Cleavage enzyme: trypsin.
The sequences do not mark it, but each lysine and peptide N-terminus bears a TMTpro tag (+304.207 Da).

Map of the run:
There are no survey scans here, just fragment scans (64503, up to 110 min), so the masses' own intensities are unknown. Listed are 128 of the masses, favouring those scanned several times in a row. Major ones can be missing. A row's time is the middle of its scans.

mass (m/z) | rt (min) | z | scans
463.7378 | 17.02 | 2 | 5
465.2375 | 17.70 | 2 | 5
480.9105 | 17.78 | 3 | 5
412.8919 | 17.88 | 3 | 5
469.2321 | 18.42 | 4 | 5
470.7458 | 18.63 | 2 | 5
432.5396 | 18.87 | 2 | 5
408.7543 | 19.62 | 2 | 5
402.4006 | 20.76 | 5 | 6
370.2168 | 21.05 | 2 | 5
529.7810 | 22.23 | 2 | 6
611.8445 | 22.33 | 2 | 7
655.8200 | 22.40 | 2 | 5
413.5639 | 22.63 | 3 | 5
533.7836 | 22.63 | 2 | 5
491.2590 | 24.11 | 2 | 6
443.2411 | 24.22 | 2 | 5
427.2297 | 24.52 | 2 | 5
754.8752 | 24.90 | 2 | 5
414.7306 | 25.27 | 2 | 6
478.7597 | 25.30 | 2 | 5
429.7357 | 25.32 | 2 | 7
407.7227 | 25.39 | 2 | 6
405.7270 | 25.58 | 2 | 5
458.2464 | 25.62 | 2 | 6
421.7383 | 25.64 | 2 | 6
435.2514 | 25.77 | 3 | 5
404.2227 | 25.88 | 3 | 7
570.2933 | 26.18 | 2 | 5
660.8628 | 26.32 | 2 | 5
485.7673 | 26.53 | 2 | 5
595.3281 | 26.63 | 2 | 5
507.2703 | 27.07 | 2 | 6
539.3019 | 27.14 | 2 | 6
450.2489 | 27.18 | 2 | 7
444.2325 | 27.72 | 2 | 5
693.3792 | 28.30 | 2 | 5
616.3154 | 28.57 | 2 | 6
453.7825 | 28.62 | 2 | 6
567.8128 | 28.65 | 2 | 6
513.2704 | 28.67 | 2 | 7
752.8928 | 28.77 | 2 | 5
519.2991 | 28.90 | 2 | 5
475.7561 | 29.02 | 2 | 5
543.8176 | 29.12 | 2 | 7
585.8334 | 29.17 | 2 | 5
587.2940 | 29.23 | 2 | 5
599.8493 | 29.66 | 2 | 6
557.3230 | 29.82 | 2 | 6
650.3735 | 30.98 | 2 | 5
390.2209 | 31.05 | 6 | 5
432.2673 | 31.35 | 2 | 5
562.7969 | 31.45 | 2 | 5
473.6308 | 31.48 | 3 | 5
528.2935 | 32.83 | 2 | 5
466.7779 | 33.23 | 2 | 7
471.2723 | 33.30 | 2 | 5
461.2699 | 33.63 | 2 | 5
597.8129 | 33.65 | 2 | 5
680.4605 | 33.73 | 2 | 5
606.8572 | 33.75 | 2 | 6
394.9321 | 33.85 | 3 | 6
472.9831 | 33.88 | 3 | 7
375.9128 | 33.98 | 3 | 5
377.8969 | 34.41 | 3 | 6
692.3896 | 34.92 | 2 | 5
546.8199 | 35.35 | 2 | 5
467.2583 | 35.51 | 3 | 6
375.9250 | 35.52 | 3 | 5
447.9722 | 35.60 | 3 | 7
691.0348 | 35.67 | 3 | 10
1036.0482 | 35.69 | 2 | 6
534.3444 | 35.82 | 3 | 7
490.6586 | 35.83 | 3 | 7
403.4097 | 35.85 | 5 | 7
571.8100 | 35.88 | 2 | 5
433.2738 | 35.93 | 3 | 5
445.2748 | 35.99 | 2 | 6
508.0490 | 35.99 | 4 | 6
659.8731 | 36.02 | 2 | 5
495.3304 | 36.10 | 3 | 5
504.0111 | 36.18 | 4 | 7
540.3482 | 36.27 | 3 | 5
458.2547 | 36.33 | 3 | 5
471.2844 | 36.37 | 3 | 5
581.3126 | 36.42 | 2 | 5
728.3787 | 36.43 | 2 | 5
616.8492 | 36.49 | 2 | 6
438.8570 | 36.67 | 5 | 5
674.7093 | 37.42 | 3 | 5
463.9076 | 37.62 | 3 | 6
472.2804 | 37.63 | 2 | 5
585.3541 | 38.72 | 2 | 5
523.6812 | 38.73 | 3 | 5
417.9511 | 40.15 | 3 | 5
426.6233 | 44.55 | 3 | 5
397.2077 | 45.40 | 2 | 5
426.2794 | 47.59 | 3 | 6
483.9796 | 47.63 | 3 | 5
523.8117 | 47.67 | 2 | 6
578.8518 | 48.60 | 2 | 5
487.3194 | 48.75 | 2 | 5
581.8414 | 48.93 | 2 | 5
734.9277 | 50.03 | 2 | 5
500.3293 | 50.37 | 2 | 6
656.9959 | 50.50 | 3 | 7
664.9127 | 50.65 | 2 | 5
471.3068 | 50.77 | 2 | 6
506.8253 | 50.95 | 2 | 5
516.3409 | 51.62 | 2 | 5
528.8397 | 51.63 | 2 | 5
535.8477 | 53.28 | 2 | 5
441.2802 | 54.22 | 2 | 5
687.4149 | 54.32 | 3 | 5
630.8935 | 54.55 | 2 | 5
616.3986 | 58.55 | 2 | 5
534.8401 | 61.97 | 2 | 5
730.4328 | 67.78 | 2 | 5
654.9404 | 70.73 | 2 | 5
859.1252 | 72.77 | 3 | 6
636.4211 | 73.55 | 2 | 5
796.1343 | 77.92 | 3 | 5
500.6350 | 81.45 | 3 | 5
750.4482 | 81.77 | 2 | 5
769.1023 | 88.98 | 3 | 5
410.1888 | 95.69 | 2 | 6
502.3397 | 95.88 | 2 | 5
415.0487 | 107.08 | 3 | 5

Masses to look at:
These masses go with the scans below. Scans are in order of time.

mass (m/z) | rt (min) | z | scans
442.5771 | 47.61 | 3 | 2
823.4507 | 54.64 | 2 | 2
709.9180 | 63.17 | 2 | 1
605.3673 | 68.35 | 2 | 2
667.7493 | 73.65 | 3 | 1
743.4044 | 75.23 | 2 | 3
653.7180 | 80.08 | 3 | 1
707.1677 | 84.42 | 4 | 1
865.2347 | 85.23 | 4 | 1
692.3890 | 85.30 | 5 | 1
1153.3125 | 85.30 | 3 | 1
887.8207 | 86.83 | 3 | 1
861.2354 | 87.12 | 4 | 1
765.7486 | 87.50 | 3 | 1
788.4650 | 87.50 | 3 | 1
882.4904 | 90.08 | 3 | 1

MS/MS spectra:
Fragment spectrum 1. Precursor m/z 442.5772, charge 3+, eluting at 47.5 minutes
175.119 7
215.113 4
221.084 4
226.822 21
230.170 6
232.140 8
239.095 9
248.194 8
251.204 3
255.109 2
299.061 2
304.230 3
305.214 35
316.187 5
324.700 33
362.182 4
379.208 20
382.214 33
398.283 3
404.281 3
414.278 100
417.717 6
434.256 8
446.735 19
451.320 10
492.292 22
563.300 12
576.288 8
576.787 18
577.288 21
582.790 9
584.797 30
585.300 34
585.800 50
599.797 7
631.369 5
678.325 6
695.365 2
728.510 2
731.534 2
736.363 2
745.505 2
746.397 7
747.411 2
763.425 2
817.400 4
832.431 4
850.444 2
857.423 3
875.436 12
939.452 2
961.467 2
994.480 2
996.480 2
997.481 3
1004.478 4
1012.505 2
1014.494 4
Assignments: 175.119 -> y1 | 232.140 -> y2 | 379.208 -> y3 | 492.292 -> y4 | 324.700 -> y5^2 | 763.425 -> y6 | 382.214 -> y6^2 | 446.735 -> y7^2 | 434.256 -> b1 | 563.300 -> b2 | 678.325 -> b3 | 417.717 -> b4^2 | 215.113 -> y2-NH3 | 362.182 -> y3-NH3 | 631.369 -> y5-NH3 | 316.187 -> y5-NH3^2 | 746.397 -> y6-NH3 | 875.436 -> y7-NH3 | 817.400 -> b4-NH3 | 305.214 -> tag ion
Best candidate: EEDRLFGR
Match confidence: 0.99

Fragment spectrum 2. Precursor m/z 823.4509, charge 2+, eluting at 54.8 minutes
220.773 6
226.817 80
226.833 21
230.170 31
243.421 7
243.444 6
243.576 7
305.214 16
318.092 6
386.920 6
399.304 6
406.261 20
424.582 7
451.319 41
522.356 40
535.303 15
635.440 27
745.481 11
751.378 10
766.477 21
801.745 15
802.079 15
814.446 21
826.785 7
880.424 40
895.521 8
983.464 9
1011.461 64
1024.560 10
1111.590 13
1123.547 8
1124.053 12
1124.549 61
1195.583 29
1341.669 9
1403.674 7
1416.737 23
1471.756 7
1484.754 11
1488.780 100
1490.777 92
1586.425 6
Assignments: 451.319 -> y1 | 522.356 -> y2 | 635.440 -> y3 | 766.477 -> y4 | 895.521 -> y5 | 1024.560 -> y6 | 1111.590 -> y7 | 406.261 -> b1 | 535.303 -> b2 | 751.378 -> b4 | 880.424 -> b5 | 1011.461 -> b6 | 1124.549 -> b7 | 1195.583 -> b8 | 983.464 -> a6 | 814.446 -> p-H2O^2 | 305.214 -> tag ion
Best candidate: TESEEMLAK
Match confidence: 0.99

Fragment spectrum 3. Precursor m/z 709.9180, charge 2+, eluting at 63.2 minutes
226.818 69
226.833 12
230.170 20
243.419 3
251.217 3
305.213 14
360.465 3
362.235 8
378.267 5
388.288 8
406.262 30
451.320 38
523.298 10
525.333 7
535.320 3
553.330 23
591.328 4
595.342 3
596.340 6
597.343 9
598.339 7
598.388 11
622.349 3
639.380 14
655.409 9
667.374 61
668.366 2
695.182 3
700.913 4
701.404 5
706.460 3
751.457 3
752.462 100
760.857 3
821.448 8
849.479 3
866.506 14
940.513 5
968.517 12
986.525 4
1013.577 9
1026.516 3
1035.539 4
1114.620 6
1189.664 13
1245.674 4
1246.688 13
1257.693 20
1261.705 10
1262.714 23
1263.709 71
Assignments: 451.320 -> y1 | 598.388 -> y2 | 655.409 -> y3 | 752.462 -> y4 | 866.506 -> y5 | 1013.577 -> y6 | 406.262 -> b1 | 553.330 -> b2 | 667.374 -> b3 | 821.448 -> b5 | 968.517 -> b6 | 849.479 -> y5-NH3 | 535.320 -> b2-H2O | 378.267 -> a1 | 525.333 -> a2 | 639.380 -> a3 | 700.913 -> p-H2O^2 | 701.404 -> p-NH3^2 | 305.213 -> tag ion
Best candidate: TFNPGFK
Match confidence: 0.99

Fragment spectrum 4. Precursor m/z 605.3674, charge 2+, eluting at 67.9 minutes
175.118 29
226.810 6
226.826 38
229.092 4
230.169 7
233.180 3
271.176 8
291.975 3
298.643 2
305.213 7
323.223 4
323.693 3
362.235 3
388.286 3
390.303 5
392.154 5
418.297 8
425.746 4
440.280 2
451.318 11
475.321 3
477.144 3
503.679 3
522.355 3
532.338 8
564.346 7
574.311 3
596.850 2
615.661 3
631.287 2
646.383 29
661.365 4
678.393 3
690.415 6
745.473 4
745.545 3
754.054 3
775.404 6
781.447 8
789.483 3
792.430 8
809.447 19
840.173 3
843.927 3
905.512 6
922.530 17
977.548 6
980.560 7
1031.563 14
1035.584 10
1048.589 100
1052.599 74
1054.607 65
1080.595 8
Assignments: 175.118 -> y1 | 564.346 -> y4 | 678.393 -> y5 | 792.430 -> y6 | 418.297 -> b1 | 532.338 -> b2 | 646.383 -> b3 | 809.447 -> b4 | 922.530 -> b5 | 271.176 -> y2-NH3 | 661.365 -> y5-NH3 | 775.404 -> y6-NH3 | 905.512 -> b5-NH3 | 390.303 -> a1 | 781.447 -> a4 | 596.850 -> p-NH3^2 | 392.154 -> internal NNY | 305.213 -> tag ion
Best candidate: LNNYLLR
Match confidence: 0.99

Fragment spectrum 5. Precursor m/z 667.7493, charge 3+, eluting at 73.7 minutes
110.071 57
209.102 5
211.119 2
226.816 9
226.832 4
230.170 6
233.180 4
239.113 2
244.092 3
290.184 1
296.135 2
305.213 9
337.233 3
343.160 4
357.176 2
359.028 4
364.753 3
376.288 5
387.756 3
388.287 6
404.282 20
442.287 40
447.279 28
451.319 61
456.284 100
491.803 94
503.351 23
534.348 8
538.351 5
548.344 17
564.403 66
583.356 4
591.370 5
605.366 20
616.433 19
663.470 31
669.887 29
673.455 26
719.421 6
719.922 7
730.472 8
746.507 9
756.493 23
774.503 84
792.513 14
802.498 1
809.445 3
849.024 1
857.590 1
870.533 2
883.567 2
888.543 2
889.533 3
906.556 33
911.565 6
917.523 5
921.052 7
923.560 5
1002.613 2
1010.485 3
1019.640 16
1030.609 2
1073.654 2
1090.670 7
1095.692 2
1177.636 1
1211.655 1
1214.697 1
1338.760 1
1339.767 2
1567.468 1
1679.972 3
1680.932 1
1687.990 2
Assignments: 451.319 -> y1 | 564.403 -> y2 | 663.470 -> y3 | 792.513 -> y4 | 906.556 -> y5 | 1019.640 -> y6 | 1090.670 -> y7 | 404.282 -> b1 | 503.351 -> b2 | 616.433 -> b3 | 673.455 -> b4 | 774.503 -> b5 | 911.565 -> b6 | 456.284 -> b6^2 | 491.803 -> b7^2 | 1095.692 -> b8 | 548.344 -> b8^2 | 605.366 -> b9^2 | 1338.760 -> b10 | 669.887 -> b10^2 | 719.421 -> b11^2 | 387.756 -> y4-H2O^2 | 888.543 -> y5-H2O | 889.533 -> y5-NH3 | 1002.613 -> y6-NH3 | 1073.654 -> y7-NH3 | 756.493 -> b5-H2O | 447.279 -> b6-H2O^2 | 376.288 -> a1 | 746.507 -> a5 | 883.567 -> a6 | 209.102 -> internal HA | 211.119 -> internal TH-CO | 239.113 -> internal TH | 244.092 -> internal NE | 296.135 -> internal GTH | 343.160 -> internal NEV | 357.176 -> internal INE | 110.071 -> imm H | 305.213 -> tag ion | 719.922 -> b11^2+i | 1339.767 -> b10+i
Best candidate: VVIGTHAINEVLK
Match confidence: 0.99

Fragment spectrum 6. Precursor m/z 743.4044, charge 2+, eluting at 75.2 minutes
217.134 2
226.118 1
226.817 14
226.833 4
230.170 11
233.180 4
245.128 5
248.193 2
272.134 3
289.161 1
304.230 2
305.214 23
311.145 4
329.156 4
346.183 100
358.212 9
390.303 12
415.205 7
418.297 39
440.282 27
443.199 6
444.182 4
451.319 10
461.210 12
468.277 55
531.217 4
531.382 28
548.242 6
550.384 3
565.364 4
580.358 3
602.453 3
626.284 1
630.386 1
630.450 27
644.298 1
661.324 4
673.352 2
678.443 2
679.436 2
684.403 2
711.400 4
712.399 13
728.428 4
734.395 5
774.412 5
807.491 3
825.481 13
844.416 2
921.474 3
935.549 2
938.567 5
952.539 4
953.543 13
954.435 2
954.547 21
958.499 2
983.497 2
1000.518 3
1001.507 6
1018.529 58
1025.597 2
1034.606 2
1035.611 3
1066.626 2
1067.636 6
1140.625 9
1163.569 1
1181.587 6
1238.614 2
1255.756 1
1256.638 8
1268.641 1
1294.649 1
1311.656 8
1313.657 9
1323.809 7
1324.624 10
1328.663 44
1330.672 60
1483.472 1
Assignments: 289.161 -> y2 | 346.183 -> y3 | 461.210 -> y4 | 548.242 -> y5 | 661.324 -> y6 | 774.412 -> y7 | 921.474 -> y8 | 1018.529 -> y9 | 468.277 -> b1 | 712.399 -> b3 | 825.481 -> b4 | 938.567 -> b5 | 1025.597 -> b6 | 1140.625 -> b7 | 272.134 -> y2-NH3 | 329.156 -> y3-NH3 | 443.199 -> y4-H2O | 444.182 -> y4-NH3 | 531.217 -> y5-NH3 | 644.298 -> y6-NH3 | 1000.518 -> y9-H2O | 1001.507 -> y9-NH3 | 440.282 -> a1 | 684.403 -> a3 | 734.395 -> p-H2O^2 | 217.134 -> internal PF-CO | 245.128 -> internal PF | 358.212 -> internal PFL | 673.352 -> internal PFLLSN(deam) | 305.214 -> tag ion
Best candidate: YPFLLSN(deam)GNR
Match confidence: 0.99

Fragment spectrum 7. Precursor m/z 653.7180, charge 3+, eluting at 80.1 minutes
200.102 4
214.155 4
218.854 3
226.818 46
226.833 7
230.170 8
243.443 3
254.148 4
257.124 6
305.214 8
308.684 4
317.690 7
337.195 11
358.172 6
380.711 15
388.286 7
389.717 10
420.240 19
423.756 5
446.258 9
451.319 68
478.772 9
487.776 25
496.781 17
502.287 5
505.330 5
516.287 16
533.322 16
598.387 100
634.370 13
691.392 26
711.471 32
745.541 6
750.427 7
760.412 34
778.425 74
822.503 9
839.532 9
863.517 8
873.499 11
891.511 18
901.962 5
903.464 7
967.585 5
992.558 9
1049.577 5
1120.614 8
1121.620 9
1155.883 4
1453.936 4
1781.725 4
Assignments: 451.319 -> y1 | 598.387 -> y2 | 711.471 -> y3 | 839.532 -> y4 | 967.585 -> y6 | 420.240 -> b1 | 533.322 -> b2 | 634.370 -> b3 | 691.392 -> b4 | 778.425 -> b5 | 891.511 -> b6 | 992.558 -> b7 | 1049.577 -> b8 | 1120.614 -> b9 | 822.503 -> y4-NH3 | 760.412 -> b5-H2O | 873.499 -> b6-H2O | 505.330 -> a2 | 750.427 -> a5 | 863.517 -> a6 | 200.102 -> internal AQ | 257.124 -> internal GAQ | 358.172 -> internal TGAQ | 305.214 -> tag ion | 1121.620 -> b9+i
Best candidate: DITGSITGAQLFK
Match confidence: 0.99

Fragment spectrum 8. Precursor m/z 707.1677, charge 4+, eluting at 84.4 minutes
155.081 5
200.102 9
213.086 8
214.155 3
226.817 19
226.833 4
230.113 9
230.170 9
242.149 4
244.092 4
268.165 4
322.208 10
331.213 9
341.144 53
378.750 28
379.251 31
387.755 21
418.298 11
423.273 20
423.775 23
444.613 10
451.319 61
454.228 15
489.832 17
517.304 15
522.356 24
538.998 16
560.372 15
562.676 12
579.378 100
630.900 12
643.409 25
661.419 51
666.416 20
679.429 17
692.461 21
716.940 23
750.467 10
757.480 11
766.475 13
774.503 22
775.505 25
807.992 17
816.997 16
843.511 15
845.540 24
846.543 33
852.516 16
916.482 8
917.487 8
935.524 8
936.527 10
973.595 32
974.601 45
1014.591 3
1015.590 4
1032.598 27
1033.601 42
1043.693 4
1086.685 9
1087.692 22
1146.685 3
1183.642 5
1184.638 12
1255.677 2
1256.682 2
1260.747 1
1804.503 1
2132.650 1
Assignments: 451.319 -> y1 | 679.429 -> y3 | 750.467 -> y4 | 418.298 -> b1 | 489.832 -> b3^2 | 630.900 -> b6^2 | 666.416 -> b7^2 | 716.940 -> b8^2 | 766.475 -> b9^2 | 816.997 -> b10^2 | 852.516 -> b11^2 | 661.419 -> y3-H2O | 331.213 -> y3-H2O^2 | 807.992 -> b10-H2O^2 | 843.511 -> b11-H2O^2
Best candidate: LKQPANATVTAIEQ(deam)AVEK via the M+1 peak
Match confidence: 0.65
Close rivals: LKQPANATVTAIEQAVEK via the M+2 peak, probability 0.25

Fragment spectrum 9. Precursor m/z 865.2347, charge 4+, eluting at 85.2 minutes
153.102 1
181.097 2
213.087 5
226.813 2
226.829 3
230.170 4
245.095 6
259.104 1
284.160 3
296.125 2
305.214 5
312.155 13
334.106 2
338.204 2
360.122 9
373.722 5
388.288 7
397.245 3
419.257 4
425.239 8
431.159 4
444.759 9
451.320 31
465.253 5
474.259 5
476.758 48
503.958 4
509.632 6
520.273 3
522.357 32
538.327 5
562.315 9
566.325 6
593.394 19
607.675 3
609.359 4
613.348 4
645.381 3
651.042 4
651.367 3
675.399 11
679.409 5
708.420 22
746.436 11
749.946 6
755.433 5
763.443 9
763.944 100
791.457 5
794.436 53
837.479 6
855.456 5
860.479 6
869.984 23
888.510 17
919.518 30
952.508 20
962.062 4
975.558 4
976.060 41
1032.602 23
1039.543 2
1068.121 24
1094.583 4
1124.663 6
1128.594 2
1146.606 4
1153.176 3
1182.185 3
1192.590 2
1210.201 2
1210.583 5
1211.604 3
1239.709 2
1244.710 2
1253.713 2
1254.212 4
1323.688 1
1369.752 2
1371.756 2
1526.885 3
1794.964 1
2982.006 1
Assignments: 451.320 -> y1 | 522.357 -> y2 | 593.394 -> y3 | 708.420 -> y4 | 855.456 -> y5 | 952.508 -> y6 | 476.758 -> y6^2 | 1039.543 -> y7 | 520.273 -> y7^2 | 1323.688 -> y11 | 562.315 -> b3 | 675.399 -> b4 | 746.436 -> b5 | 860.479 -> b6 | 1094.583 -> b8 | 1526.885 -> b9 | 763.944 -> b9^2 | 869.984 -> b11^2 | 919.518 -> b12^2 | 976.060 -> b13^2 | 1032.602 -> b14^2 | 1068.121 -> b15^2 | 1124.663 -> b16^2 | 1153.176 -> b17^2 | 1210.201 -> b19^2 | 1253.713 -> b20^2 | 791.457 -> y5-CH4SO | 888.510 -> y6-CH4SO | 444.759 -> y6-CH4SO^2 | 1146.606 -> y10-CH4SO | 1192.590 -> y10-H2O | 755.433 -> b9-NH3^2 | 1244.710 -> b20-H2O^2 | 213.087 -> internal PD | 245.095 -> internal PM(ox) | 259.104 -> internal GGGS | 312.155 -> internal PDV | 334.106 -> internal M(ox)DA | 360.122 -> internal PM(ox)D | 425.239 -> internal PDVI | 431.159 -> internal PM(ox)DA | 609.359 -> internal PDVIIA | 305.214 -> tag ion | 1254.212 -> b20^2+i
Best candidate: GAELANSFKPDVIIALGGGSPM(ox)DAAK
Match confidence: 0.99

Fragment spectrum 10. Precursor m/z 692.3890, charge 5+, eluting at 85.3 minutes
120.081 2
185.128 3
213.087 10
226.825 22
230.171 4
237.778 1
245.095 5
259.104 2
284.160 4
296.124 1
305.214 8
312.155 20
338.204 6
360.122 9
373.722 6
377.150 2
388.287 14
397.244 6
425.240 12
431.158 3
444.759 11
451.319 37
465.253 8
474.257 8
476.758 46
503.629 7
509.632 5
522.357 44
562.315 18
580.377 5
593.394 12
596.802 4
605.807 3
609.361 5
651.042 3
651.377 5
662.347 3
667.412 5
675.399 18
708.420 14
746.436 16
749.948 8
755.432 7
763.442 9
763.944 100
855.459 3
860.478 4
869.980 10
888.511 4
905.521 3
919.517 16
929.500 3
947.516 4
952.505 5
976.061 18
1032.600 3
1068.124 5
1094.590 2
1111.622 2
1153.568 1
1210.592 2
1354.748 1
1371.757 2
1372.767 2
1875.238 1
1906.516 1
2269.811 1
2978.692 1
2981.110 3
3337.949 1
The same neutral mass as scan 9, at another charge and at about the same time. The peaks in common include that scan's b15^2, y1, y2, y3, y4, y5, y6 and y6^2.
Assignments: 451.319 -> y1 | 522.357 -> y2 | 593.394 -> y3 | 708.420 -> y4 | 855.459 -> y5 | 952.505 -> y6 | 476.758 -> y6^2 | 605.807 -> y10^2 | 662.347 -> y11^2 | 562.315 -> b3 | 675.399 -> b4 | 746.436 -> b5 | 860.478 -> b6 | 947.516 -> b7 | 763.944 -> b9^2 | 869.980 -> b11^2 | 919.517 -> b12^2 | 976.061 -> b13^2 | 1032.600 -> b14^2 | 1068.124 -> b15^2 | 888.511 -> y6-CH4SO | 444.759 -> y6-CH4SO^2 | 596.802 -> y10-H2O^2 | 929.500 -> b7-H2O | 755.432 -> b9-NH3^2 | 185.128 -> internal LA | 213.087 -> internal PD | 245.095 -> internal PM(ox) | 259.104 -> internal GGGS | 312.155 -> internal PDV | 360.122 -> internal PM(ox)D | 425.240 -> internal PDVI | 431.158 -> internal PM(ox)DA | 580.377 -> internal FK | 609.361 -> internal PDVIIA | 667.412 -> internal SFK | 120.081 -> imm F | 305.214 -> tag ion
Best candidate: GAELANSFKPDVIIALGGGSPM(ox)DAAK
Match confidence: 0.99

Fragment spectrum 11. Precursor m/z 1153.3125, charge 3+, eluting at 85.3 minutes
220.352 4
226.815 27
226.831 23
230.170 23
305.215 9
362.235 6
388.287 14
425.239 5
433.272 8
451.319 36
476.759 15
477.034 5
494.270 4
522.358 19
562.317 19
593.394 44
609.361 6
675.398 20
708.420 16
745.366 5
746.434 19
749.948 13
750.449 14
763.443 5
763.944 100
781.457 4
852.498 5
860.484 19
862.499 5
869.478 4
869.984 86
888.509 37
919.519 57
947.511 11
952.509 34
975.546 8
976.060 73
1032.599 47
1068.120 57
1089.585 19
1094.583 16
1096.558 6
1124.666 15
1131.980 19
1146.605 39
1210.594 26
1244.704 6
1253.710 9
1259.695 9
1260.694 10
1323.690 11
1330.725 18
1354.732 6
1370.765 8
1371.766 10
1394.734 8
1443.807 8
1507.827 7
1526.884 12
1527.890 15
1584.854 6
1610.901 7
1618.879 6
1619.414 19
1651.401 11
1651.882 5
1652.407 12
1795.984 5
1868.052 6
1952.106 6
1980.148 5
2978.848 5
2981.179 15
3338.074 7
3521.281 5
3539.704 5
The same neutral mass as scan 9, in a different charge state and at about the same time. The peaks in common include scan 9's b20^2, y1, y2, y3, y4, y6, y6^2 and y11.
Assignments: 451.319 -> y1 | 522.358 -> y2 | 593.394 -> y3 | 708.420 -> y4 | 952.509 -> y6 | 476.759 -> y6^2 | 1096.558 -> y8 | 1210.594 -> y10 | 1323.690 -> y11 | 1394.734 -> y12 | 362.235 -> b1 | 433.272 -> b2 | 562.317 -> b3 | 675.398 -> b4 | 746.434 -> b5 | 860.484 -> b6 | 947.511 -> b7 | 1094.583 -> b8 | 1526.884 -> b9 | 763.944 -> b9^2 | 869.984 -> b11^2 | 919.519 -> b12^2 | 976.060 -> b13^2 | 1032.599 -> b14^2 | 1068.120 -> b15^2 | 1124.666 -> b16^2 | 1253.710 -> b20^2 | 888.509 -> y6-CH4SO | 975.546 -> y7-CH4SO | 1089.585 -> y9-CH4SO | 1146.605 -> y10-CH4SO | 1259.695 -> y11-CH4SO | 1330.725 -> y12-CH4SO | 1443.807 -> y13-CH4SO | 1868.052 -> y17-CH4SO | 1244.704 -> b20-H2O^2 | 1131.980 -> p-CH4SO^3 | 425.239 -> internal PDVI | 609.361 -> internal PDVIIA | 781.457 -> internal NSFK | 305.215 -> tag ion | 1260.694 -> y11-CH4SO+i | 1527.890 -> b9+i
Best candidate: GAELANSFKPDVIIALGGGSPM(ox)DAAK
Match confidence: 0.99

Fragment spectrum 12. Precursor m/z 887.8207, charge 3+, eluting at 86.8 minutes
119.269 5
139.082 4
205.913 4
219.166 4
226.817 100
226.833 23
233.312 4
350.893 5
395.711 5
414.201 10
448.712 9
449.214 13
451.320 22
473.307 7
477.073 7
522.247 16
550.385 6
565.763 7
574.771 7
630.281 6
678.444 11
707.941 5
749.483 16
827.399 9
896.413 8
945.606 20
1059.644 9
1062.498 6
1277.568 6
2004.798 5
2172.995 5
Assignments: 451.320 -> y1 | 550.385 -> y2 | 678.444 -> y3 | 749.483 -> y4 | 945.606 -> y6 | 473.307 -> y6^2 | 1059.644 -> y7 | 827.399 -> b4 | 1277.568 -> b8 | 896.413 -> b5-H2O
Best candidate: M(ox)EM(ox)VSFSELVLNPVAQVK
Match confidence: 0.90

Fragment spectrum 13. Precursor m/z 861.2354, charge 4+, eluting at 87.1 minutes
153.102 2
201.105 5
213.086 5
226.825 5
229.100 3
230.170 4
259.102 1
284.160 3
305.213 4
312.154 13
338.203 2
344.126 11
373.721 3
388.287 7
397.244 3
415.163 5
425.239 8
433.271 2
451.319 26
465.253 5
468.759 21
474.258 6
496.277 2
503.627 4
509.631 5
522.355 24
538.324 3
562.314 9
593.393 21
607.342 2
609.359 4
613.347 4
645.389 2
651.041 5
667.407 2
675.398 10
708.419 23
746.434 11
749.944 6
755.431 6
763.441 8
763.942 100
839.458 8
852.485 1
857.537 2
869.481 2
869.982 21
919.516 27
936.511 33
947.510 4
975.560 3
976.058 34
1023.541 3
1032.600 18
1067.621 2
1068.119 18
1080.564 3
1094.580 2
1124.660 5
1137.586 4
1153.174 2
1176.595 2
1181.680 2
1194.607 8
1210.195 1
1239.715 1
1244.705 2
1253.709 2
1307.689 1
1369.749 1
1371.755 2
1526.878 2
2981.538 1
Against scan 10, the neutral mass is about 16.00 Da lighter. The peaks in common include that scan's b12^2, b13^2, b14^2, b15^2, y1, y2, y3 and y4. Moved by the same mass, divided by the ion's charge: scan 10's y5 to 839.458, y6 to 936.511, y6^2 to 468.759.
Assignments: 451.319 -> y1 | 522.355 -> y2 | 593.393 -> y3 | 708.419 -> y4 | 839.458 -> y5 | 936.511 -> y6 | 468.759 -> y6^2 | 1023.541 -> y7 | 1080.564 -> y8 | 1137.586 -> y9 | 1194.607 -> y10 | 1307.689 -> y11 | 852.485 -> y15^2 | 433.271 -> b2 | 562.314 -> b3 | 675.398 -> b4 | 746.434 -> b5 | 947.510 -> b7 | 1094.580 -> b8 | 1526.878 -> b9 | 763.942 -> b9^2 | 869.982 -> b11^2 | 919.516 -> b12^2 | 976.058 -> b13^2 | 1032.600 -> b14^2 | 1068.119 -> b15^2 | 1124.660 -> b16^2 | 1153.174 -> b17^2 | 1181.680 -> b18^2 | 1210.195 -> b19^2 | 1253.709 -> b20^2 | 1176.595 -> y10-H2O | 755.431 -> b9-NH3^2 | 1244.705 -> b20-H2O^2 | 201.105 -> internal PM-CO | 213.086 -> internal PD | 229.100 -> internal PM | 259.102 -> internal GGGS | 312.154 -> internal PDV | 344.126 -> internal PMD | 415.163 -> internal PMDA | 425.239 -> internal PDVI | 538.324 -> internal PDVII | 609.359 -> internal PDVIIA | 645.389 -> internal KPD | 667.407 -> internal SFK | 305.213 -> tag ion
Best candidate: GAELANSFKPDVIIALGGGSPMDAAK
Match confidence: 0.99

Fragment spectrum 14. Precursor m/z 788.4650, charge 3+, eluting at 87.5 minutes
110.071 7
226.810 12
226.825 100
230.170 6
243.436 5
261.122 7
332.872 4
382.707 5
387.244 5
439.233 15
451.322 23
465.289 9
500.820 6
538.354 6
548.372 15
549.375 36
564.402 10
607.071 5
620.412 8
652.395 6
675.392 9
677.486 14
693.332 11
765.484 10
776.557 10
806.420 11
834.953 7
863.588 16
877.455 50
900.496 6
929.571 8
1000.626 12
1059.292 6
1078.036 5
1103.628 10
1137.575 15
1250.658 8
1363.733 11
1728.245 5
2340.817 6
Assignments: 451.322 -> y1 | 564.402 -> y2 | 677.486 -> y3 | 776.557 -> y4 | 863.588 -> y5 | 500.820 -> y6^2 | 693.332 -> b4 | 806.420 -> b5 | 877.455 -> b6 | 1137.575 -> b8 | 1250.658 -> b9 | 1363.733 -> b10 | 900.496 -> b14^2 | 834.953 -> b13-H2O^2 | 261.122 -> internal PY | 110.071 -> imm H
Best candidate: GESDIAPYLLHSVLLK
Match confidence: 0.99

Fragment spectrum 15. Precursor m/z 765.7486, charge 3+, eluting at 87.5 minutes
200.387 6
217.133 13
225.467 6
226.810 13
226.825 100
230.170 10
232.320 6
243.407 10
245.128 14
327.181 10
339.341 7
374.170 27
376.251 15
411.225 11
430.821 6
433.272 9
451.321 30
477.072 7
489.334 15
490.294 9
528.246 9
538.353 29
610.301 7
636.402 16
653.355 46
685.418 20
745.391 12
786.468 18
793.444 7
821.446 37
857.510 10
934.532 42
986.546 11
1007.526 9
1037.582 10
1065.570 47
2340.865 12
Assignments: 451.321 -> y1 | 538.353 -> y2 | 685.418 -> y3 | 786.468 -> y4 | 857.510 -> y5 | 986.546 -> y6 | 433.272 -> b1 | 490.294 -> b2 | 653.355 -> b3 | 821.446 -> b5 | 934.532 -> b6 | 1065.570 -> b7 | 1037.582 -> a7 | 217.133 -> internal PF-CO | 245.128 -> internal PF | 374.170 -> internal PFE
Best candidate: QGYPALMPFEATFSK
Match confidence: 0.99

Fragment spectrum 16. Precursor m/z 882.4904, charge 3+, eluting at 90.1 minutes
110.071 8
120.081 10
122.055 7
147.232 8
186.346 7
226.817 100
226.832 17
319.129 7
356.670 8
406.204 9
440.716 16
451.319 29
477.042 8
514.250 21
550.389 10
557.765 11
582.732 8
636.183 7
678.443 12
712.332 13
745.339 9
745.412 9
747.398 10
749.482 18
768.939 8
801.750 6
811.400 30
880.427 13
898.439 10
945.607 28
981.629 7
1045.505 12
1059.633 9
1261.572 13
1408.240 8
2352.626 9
Against scan 12, the neutral mass is about 15.99 Da lighter. Recurring here: scan 12's y1, y2, y3, y4, y6 and y7. Moved by the same mass: scan 12's b4 to 811.400, b8 to 1261.572.
Assignments: 451.319 -> y1 | 550.389 -> y2 | 678.443 -> y3 | 749.482 -> y4 | 945.607 -> y6 | 1059.633 -> y7 | 712.332 -> b3 | 811.400 -> b4 | 898.439 -> b5 | 1045.505 -> b6 | 1261.572 -> b8 | 747.398 -> b4-CH4SO | 880.427 -> b5-H2O | 120.081 -> imm F
Best candidate: MEM(ox)VSFSELVLNPVAQVK
Match confidence: 0.50
Close rivals: M(ox)EMVSFSELVLNPVAQVK, probability 0.45

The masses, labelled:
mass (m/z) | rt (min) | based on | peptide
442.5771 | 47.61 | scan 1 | EEDRLFGR
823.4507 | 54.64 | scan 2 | TESEEMLAK
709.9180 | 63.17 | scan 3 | TFNPGFK
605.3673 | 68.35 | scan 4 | LNNYLLR
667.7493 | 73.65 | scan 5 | VVIGTHAINEVLK
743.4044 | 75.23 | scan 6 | YPFLLSN(deam)GNR
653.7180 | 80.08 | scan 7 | DITGSITGAQLFK
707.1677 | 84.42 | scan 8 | LKQPANATVTAIEQ(deam)AVEK via the M+1 peak (uncertain)
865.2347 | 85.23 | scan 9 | GAELANSFKPDVIIALGGGSPM(ox)DAAK
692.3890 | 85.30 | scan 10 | GAELANSFKPDVIIALGGGSPM(ox)DAAK
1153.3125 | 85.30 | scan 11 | GAELANSFKPDVIIALGGGSPM(ox)DAAK
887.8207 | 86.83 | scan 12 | M(ox)EM(ox)VSFSELVLNPVAQVK
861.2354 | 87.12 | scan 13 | GAELANSFKPDVIIALGGGSPMDAAK
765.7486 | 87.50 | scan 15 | QGYPALMPFEATFSK
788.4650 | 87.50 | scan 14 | GESDIAPYLLHSVLLK
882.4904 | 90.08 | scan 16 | MEM(ox)VSFSELVLNPVAQVK (site uncertain)